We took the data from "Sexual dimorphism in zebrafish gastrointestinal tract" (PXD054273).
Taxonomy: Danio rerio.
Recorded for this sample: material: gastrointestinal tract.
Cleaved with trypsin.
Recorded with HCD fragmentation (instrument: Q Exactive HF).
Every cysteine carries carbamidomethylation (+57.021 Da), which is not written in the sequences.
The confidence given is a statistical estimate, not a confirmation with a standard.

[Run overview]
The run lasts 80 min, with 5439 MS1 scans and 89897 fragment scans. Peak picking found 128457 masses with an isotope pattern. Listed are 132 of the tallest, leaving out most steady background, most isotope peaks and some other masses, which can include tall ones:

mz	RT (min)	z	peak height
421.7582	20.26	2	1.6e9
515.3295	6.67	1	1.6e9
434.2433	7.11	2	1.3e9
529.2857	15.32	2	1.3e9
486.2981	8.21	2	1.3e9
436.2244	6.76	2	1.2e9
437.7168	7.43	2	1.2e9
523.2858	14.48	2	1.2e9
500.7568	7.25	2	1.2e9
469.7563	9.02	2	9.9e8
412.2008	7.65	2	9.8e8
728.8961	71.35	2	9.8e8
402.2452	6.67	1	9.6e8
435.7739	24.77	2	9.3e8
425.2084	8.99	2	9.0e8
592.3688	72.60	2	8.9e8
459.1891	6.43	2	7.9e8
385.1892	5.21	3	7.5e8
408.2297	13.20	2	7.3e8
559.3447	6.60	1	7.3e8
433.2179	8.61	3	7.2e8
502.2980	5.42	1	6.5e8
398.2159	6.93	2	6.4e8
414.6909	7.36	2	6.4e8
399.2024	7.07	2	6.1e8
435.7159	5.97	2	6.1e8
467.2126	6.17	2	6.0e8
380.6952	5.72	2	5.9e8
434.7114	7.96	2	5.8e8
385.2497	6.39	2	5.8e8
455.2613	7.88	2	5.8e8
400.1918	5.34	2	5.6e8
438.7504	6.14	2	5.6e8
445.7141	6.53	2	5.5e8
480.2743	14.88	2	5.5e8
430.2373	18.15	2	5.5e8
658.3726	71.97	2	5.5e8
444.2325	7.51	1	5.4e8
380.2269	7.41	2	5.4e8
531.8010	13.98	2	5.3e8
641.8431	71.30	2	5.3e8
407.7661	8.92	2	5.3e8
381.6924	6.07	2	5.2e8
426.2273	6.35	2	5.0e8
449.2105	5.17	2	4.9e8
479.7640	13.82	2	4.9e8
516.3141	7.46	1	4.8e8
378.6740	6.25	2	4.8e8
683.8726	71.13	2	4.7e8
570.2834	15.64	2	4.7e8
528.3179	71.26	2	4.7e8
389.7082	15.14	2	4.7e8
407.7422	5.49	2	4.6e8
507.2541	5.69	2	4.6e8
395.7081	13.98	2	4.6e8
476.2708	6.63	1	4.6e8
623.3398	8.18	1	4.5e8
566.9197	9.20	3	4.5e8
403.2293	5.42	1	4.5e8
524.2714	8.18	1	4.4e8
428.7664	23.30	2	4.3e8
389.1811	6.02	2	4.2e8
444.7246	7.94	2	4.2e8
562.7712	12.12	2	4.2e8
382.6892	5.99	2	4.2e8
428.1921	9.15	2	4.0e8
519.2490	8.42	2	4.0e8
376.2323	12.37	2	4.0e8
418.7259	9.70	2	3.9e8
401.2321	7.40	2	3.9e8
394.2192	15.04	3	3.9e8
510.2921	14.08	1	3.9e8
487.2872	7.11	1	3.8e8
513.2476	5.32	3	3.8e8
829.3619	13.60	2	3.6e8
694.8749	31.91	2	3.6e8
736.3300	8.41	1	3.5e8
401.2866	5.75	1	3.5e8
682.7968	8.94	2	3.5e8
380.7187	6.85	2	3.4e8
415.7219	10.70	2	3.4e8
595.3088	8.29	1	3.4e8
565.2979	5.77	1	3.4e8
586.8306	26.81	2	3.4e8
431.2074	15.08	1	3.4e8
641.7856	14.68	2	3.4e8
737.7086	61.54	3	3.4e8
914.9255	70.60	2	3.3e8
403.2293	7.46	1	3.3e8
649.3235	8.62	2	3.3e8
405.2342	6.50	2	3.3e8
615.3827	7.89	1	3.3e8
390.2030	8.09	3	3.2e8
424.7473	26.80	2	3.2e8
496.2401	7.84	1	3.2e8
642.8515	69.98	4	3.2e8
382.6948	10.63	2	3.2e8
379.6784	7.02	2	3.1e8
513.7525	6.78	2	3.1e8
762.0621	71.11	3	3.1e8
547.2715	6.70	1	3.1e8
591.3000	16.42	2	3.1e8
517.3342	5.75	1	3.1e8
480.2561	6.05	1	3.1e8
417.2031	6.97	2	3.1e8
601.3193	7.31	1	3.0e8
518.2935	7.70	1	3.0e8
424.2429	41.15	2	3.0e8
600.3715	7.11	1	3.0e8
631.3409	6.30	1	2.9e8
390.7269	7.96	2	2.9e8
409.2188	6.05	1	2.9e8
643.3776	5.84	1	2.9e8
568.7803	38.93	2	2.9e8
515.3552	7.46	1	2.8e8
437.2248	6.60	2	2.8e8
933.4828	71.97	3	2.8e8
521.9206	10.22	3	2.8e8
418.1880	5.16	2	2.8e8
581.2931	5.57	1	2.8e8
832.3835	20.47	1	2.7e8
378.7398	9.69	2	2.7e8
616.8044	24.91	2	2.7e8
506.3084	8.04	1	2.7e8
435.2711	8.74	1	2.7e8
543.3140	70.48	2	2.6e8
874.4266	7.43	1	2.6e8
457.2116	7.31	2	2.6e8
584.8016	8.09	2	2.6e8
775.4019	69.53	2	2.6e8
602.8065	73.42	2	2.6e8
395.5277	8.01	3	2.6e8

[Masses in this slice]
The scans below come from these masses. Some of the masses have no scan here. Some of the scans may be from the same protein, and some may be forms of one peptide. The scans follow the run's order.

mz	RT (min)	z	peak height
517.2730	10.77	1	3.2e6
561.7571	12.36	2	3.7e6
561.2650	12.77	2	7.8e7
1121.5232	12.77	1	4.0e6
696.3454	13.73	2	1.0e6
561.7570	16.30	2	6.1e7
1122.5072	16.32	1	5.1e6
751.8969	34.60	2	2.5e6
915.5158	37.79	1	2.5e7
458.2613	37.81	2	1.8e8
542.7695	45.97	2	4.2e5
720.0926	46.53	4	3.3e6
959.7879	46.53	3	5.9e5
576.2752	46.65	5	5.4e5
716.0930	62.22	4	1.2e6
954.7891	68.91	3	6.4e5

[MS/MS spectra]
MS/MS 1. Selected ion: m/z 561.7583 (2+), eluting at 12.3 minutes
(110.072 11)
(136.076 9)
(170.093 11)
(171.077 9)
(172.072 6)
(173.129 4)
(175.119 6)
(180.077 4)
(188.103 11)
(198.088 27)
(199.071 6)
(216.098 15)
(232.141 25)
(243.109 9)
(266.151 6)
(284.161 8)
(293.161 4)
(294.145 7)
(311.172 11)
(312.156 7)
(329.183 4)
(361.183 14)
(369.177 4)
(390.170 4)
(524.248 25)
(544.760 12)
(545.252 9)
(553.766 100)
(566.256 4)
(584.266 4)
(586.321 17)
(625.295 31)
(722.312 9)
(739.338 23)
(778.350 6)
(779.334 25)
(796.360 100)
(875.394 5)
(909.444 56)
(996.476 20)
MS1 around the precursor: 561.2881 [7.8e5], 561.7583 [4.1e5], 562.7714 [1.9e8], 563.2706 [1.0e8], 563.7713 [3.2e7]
Peaks accounted for: -
Possible sequences: none found

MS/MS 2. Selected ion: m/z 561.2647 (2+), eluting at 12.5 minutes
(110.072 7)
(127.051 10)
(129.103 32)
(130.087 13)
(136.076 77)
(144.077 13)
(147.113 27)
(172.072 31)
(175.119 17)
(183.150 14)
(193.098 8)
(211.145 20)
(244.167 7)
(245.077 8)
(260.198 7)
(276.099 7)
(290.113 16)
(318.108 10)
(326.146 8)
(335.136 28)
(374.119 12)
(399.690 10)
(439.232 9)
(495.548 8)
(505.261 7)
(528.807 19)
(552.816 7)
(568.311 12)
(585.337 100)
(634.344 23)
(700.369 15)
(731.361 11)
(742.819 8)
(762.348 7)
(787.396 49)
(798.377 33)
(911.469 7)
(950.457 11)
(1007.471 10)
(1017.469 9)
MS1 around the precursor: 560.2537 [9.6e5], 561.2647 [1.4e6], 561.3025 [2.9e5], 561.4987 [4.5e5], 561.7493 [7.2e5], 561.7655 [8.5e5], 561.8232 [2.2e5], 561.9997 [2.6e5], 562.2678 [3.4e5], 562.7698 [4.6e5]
Peaks accounted for: y5 (585.337) | immonium Y (136.076) | y7 (787.396) | y1-H2O (129.103) | b2 (172.072) | b3 (335.136) | y1 (147.113) | y6 (700.369) | y1-NH3 (130.087) | a2 (144.077) | y5-NH3 (568.311) | y8 (950.457) | b3-NH3 (318.108) | PNNL internal (439.232) | PNN internal (326.146) | y2 (260.198)
Possible sequences: {"NGYSDPNNLK": "secure, 99%"}

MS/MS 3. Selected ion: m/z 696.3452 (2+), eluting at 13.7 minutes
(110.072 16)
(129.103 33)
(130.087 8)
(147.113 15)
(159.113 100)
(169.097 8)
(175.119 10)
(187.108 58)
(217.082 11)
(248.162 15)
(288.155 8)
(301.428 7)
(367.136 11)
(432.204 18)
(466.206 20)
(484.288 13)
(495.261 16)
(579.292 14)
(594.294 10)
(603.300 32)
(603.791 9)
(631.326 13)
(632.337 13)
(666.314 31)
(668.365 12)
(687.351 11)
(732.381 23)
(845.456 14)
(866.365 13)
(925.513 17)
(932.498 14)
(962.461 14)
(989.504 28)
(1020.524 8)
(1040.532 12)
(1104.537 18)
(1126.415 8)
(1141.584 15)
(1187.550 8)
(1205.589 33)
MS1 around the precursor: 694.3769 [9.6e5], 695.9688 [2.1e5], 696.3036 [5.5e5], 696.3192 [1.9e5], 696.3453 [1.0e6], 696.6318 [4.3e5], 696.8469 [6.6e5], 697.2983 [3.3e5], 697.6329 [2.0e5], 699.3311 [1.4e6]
Peaks accounted for: a2 (159.113) | b2 (187.108) | y1-H2O (129.103) | y11 (1205.589) | y11++ (603.300) | y9 (989.504) | y6 (732.381) | y10 (1104.537) | y9-CH4SO (925.513) | immonium H (110.072) | y9++ (495.261) | y1 (147.113) | y11-CH4SO (1141.584) | y2 (248.162) | y7 (845.456) | y8 (932.498) | y4 (484.288) | y5 (631.326) | p-H2O++ (687.351) | TD internal (217.082) | y11-H2O++ (594.294) | y1-NH3 (130.087) | b3 (288.155) | b2-H2O (169.097)
Possible sequences: {"SVTDGSLTM[Oxidation]HVTK": "secure, 99%"}

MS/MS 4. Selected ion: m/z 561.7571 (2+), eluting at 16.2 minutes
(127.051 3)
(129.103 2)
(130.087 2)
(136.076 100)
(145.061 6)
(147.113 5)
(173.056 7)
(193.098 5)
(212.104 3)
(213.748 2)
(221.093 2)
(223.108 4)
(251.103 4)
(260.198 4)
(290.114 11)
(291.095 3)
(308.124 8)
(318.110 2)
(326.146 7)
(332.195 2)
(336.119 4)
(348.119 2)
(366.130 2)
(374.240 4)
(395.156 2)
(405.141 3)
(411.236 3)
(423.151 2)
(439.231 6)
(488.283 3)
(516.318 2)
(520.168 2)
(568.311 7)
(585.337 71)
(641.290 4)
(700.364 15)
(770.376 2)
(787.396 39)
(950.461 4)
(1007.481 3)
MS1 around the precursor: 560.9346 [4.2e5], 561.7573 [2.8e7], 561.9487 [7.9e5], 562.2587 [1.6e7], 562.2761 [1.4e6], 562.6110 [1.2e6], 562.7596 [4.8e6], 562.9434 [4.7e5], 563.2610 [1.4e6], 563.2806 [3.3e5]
Against scan 2, the neutral mass is about 0.98 Da heavier. Recurring here: that scan's y1, y2, y5, y6, y7 and y8. Moved by the same mass: that scan's b2 to 173.056, b3 to 336.119.
Peaks accounted for: immonium Y (136.076) | y5 (585.337) | y7 (787.396) | y6 (700.364) | a3 (308.124) | y5-NH3 (568.311) | b2 (173.056) | PNN internal (326.146) | PNNL internal (439.231) | a2 (145.061) | y1 (147.113) | GY-CO internal (193.098) | y3 (374.240) | y8 (950.461) | YS-CO internal (223.108) | b3 (336.119) | YS internal (251.103) | y2 (260.198) | y9 (1007.481) | b4-H2O (405.141) | PN internal (212.104) | y4 (488.283) | a4 (395.156) | YSD-H2O internal (348.119) | y1-H2O (129.103) | GY internal (221.093) | y1-NH3 (130.087) | b3-H2O (318.110) | b4 (423.151) | b5-H2O (520.168) | y7-NH3 (770.376) | YSD internal (366.130)
Possible sequences: {"N[Deamidated]GYSDPNNLK": "secure, 99%"}

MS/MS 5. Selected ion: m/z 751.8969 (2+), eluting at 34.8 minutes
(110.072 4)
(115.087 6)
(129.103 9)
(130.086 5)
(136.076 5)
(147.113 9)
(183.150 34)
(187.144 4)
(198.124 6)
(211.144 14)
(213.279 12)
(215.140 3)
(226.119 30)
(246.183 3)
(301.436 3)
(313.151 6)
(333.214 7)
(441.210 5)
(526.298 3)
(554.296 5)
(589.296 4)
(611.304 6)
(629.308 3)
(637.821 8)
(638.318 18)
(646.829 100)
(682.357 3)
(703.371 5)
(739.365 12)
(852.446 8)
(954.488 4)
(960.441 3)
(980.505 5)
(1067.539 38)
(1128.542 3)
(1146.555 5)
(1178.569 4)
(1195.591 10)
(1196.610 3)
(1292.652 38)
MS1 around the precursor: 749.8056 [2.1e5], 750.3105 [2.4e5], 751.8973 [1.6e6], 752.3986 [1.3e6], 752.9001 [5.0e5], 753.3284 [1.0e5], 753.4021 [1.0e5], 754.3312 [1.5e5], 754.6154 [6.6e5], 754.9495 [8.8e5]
Peaks accounted for: y11++ (646.829) | y9 (1067.539) | y11 (1292.652) | a2 (183.150) | PQ internal (226.119) | y11-NH3++ (638.318) | b2 (211.144) | y6 (739.365) | y10 (1195.591) | y1 (147.113) | y1-H2O (129.103) | y11-H2O++ (637.821) | y7 (852.446) | y3 (333.214) | y5 (611.304) | PQ-CO internal (198.124) | PQS internal (313.151) | immonium Y (136.076) | PQSQI internal (554.296) | y12++ (703.371) | y8 (980.505) | y1-NH3 (130.086) | PQSQ internal (441.210) | y10-NH3 (1178.569) | y10-H2O++ (589.296) | PQSQIQ internal (682.357) | y2 (246.183)
Possible sequences: {"PLPQSQIQYDSVK": "secure, 99%"}

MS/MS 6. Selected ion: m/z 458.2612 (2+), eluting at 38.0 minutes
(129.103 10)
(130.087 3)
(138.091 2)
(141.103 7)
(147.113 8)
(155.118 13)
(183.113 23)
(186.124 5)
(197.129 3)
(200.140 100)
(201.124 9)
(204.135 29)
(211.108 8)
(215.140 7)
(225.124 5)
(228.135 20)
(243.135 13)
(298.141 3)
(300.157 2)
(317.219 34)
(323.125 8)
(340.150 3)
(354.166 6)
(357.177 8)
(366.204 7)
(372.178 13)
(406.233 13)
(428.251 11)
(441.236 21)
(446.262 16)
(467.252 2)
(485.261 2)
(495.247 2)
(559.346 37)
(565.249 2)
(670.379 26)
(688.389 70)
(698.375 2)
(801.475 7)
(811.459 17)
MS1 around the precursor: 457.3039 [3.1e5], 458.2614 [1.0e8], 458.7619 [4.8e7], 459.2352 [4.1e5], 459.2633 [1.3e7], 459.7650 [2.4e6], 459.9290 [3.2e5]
Peaks accounted for: a2 (200.140) | y6 (688.389) | y5 (559.346) | y3 (317.219) | y2 (204.135) | y6-H2O (670.379) | b2 (228.135) | y4 (446.262) | LE internal (243.135) | ELE internal (372.178) | y4-H2O (428.251) | y1-H2O (129.103) | y1 (147.113) | b2-NH3 (211.108) | b3 (357.177) | y7 (801.475) | LE-CO internal (215.140) | ELE-H2O internal (354.166) | y2-H2O (186.124) | LE-H2O internal (225.124) | y1-NH3 (130.087) | b3-NH3 (340.150) | ELG internal (300.157) | LELE internal (485.261)
Possible sequences: {"NLELELGK": "secure, 99%"}

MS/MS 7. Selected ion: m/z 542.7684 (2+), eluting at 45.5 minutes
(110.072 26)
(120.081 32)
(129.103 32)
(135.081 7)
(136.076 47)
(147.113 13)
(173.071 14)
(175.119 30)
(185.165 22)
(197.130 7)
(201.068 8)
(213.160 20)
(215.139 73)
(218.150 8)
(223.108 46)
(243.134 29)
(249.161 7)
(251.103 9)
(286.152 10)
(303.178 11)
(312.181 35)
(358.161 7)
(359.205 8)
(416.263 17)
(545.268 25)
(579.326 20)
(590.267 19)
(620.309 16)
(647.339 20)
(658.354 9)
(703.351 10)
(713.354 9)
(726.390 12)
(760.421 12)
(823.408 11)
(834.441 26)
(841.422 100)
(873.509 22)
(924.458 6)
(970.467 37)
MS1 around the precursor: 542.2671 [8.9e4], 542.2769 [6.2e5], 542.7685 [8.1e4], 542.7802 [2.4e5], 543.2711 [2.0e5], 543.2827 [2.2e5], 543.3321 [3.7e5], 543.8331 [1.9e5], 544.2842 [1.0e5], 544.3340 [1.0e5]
Peaks accounted for: immonium Y (136.076) | a2 (223.108) | y1-H2O (129.103) | y7 (834.441) | y5 (620.309) | y1 (147.113) | b2 (251.103) | y2 (218.150)
Possible sequences: {"SYTISWEAK": "secure, 98%"}

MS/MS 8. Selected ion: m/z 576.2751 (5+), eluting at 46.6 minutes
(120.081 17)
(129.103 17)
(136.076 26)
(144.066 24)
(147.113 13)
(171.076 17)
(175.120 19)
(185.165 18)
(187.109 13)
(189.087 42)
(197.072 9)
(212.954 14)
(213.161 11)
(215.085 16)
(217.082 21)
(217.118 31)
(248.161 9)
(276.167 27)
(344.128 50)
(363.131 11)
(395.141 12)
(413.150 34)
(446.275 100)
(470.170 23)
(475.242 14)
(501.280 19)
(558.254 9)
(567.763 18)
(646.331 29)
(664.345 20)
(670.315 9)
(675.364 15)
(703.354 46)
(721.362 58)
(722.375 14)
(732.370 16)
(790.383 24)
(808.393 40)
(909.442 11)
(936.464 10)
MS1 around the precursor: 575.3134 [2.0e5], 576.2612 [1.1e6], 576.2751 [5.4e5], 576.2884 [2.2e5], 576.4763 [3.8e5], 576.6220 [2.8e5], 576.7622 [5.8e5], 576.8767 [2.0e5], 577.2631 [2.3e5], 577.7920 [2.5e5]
Relative to scan 3, the neutral mass is about 1485.66 Da heavier. The peaks in common include that scan's y1, y2 and y6.
Peaks accounted for: a2 (189.087) | immonium Y (136.076) | b2 (217.082) | immonium F (120.081) | y1-H2O (129.103) | y6 (732.370) | y1 (147.113) | y2 (248.161) | b12++ (670.315)
Possible sequences: {"DTVSSGNHIHYQFSVTDGSLTM[Oxidation]HVTK": "uncertain, 60%"}

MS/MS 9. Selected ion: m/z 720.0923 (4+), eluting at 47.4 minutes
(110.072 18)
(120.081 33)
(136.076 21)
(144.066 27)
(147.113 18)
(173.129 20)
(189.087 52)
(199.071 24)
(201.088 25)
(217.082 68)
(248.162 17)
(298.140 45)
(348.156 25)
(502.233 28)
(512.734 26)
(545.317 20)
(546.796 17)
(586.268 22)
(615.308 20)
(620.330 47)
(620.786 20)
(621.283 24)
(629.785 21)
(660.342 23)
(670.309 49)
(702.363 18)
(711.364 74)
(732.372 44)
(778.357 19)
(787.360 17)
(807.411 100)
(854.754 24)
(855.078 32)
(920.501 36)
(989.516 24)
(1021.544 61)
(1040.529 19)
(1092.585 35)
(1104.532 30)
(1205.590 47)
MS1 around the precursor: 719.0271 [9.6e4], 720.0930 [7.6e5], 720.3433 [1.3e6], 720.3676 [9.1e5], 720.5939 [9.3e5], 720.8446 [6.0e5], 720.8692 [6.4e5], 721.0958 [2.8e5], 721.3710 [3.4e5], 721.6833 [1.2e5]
Compared with scan 3, the neutral mass is about 1485.66 Da heavier. The peaks in common include scan 3's y1, y2, y6, y9, y10 and y11.
Peaks accounted for: b2 (217.082) | a2 (189.087) | b12++ (670.309) | y11 (1205.590) | b3-H2O (298.140) | y6 (732.372) | immonium F (120.081) | y10 (1104.532) | y23+++ (854.754) | b2-H2O (199.071) | y9 (989.516) | immonium Y (136.076) | b14-H2O++ (778.357) | y18++ (1040.529) | immonium H (110.072) | y1 (147.113) | b14++ (787.360) | y2 (248.162)
Possible sequences: {"DTVSSGNHIHYQFSVTDGSLTM[Oxidation]HVTK": "probable, 90%"}
Probably co-isolated: EAFATIFDQNRK/2 at m/z 720.37, with b2 (201.088) | b3 (348.156) | y4 (545.317) | y5 (660.342) | y6 (807.411) | y7 (920.501) | y8 (1021.544) | y9 (1092.585)

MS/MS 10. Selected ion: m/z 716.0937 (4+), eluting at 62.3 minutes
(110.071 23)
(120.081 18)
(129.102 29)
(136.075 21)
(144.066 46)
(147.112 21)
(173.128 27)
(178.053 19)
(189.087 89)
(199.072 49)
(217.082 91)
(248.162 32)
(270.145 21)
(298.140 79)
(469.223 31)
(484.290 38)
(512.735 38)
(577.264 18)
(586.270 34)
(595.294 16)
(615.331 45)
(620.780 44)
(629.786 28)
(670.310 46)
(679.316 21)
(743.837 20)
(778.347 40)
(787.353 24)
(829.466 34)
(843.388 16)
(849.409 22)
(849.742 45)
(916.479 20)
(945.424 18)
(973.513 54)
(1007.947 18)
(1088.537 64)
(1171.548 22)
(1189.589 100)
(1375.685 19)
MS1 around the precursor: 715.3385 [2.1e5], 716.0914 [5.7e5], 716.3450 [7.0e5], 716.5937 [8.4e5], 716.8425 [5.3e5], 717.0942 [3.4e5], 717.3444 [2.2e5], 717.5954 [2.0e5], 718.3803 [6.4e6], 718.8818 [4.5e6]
Compared with scan 9, the neutral mass is about 15.99 Da lighter. Recurring here: that scan's b2, b12++, b14++, y1 and y2. Shifted by that mass, divided by the ion's charge: that scan's y9 to 973.513, y10 to 1088.537, y11 to 1189.589, y23+++ to 849.409.
Peaks accounted for: y11 (1189.589) | b2 (217.082) | a2 (189.087) | b3-H2O (298.140) | y10 (1088.537) | y9 (973.513) | b2-H2O (199.072) | b12++ (670.310) | y5 (615.331) | y23+++ 13C (849.742) | b14-H2O++ (778.347) | y4 (484.290) | y7 (829.466) | y2 (248.162) | TMHV internal (469.223) | y1-H2O (129.102) | b14++ (787.353) | immonium H (110.071) | y23+++ (849.409) | y1 (147.112) | immonium Y (136.075) | y8 (916.479) | b13++ (743.837) | y13 (1375.685) | immonium F (120.081) | b19-H2O++ (1007.947) | y11++ (595.294)
Possible sequences: {"DTVSSGNHIHYQFSVTDGSLTMHVTK": "secure, 99%"}

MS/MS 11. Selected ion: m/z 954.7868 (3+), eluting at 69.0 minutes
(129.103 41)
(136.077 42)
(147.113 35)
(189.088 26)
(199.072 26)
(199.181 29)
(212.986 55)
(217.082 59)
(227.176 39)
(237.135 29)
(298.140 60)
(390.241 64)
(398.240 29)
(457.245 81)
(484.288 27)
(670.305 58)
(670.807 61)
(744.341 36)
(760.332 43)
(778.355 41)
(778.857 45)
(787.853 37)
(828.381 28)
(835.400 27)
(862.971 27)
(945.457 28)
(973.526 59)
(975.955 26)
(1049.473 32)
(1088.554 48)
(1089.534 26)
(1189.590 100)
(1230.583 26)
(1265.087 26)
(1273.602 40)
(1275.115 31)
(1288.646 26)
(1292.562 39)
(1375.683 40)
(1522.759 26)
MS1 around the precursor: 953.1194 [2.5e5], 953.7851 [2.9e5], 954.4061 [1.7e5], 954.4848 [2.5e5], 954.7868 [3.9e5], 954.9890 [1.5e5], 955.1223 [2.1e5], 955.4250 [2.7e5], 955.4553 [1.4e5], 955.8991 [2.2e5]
Relative to scan 10, the neutral mass is about 0.99 Da heavier. Recurring here: that scan's b2, y1, y4, y9, y10, y11 and y13. Moved by the same mass, divided by the ion's charge: that scan's b12++ to 670.807, b13++ to 744.341, b14++ to 787.853.
Peaks accounted for: y11 (1189.590) | b12++ (670.807) | b3-H2O (298.140) | b2 (217.082) | y9 (973.526) | y10 (1088.554) | b14-H2O++ (778.857) | immonium Y (136.077) | y1-H2O (129.103) | y13 (1375.683) | b14++ (787.853) | b13++ (744.341) | y1 (147.113) | b10 (1049.473) | HV internal (237.135) | b15-H2O++ (828.381) | y4 (484.288) | y12 (1288.646) | b2-H2O (199.072) | y17++ (975.955) | y23-H2O++ (1265.087) | y14 (1522.759) | a2 (189.088) | y22++ (1230.583)
Possible sequences: {"DTVSSGN[Deamidated]HIHYQFSVTDGSLTMHVTK": "favoured, 80%"}

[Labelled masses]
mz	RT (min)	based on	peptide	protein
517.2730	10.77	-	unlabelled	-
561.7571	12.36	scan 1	unlabelled	-
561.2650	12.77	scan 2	NGYSDPNNLK	Sucrase-isomaltase, intestinal (A0AC58HWA7)
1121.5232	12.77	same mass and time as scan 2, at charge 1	NGYSDPNNLK	Sucrase-isomaltase, intestinal (A0AC58HWA7)
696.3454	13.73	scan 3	SVTDGSLTM[Oxidation]HVTK	Sucrase-isomaltase, intestinal (A0AC58HWA7)
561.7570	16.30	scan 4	N[Deamidated]GYSDPNNLK	Sucrase-isomaltase, intestinal (A0AC58HWA7)
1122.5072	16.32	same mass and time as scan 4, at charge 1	N[Deamidated]GYSDPNNLK	Sucrase-isomaltase, intestinal (A0AC58HWA7)
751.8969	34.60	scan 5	PLPQSQIQYDSVK	Sucrase-isomaltase, intestinal (A0AC58HWA7)
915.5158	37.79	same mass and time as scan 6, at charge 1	NLELELGK	Sucrase-isomaltase, intestinal (A0AC58HWA7)
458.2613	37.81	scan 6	NLELELGK	Sucrase-isomaltase, intestinal (A0AC58HWA7)
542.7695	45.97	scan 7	SYTISWEAK	Sucrase-isomaltase, intestinal (A0AC58HWA7)
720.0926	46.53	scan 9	DTVSSGNHIHYQFSVTDGSLTM[Oxidation]HVTK	Sucrase-isomaltase, intestinal (A0AC58HWA7)
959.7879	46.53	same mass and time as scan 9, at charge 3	DTVSSGNHIHYQFSVTDGSLTM[Oxidation]HVTK	Sucrase-isomaltase, intestinal (A0AC58HWA7)
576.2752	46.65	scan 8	DTVSSGNHIHYQFSVTDGSLTM[Oxidation]HVTK (uncertain)	Sucrase-isomaltase, intestinal (A0AC58HWA7), if the peptide is right
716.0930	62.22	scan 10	DTVSSGNHIHYQFSVTDGSLTMHVTK	Sucrase-isomaltase, intestinal (A0AC58HWA7)
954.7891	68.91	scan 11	DTVSSGN[Deamidated]HIHYQFSVTDGSLTMHVTK (uncertain)	Sucrase-isomaltase, intestinal (A0AC58HWA7), if the peptide is right

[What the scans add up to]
- Scans 2, 3, 4, 5, 6, 7, 9 and 10: 6 peptides of Sucrase-isomaltase, intestinal (si, A0AC58HWA7). These scans cover residues 826-861, 887-899 and 906-922 of its 1809 residues. Scans 8 and 11 may belong here too.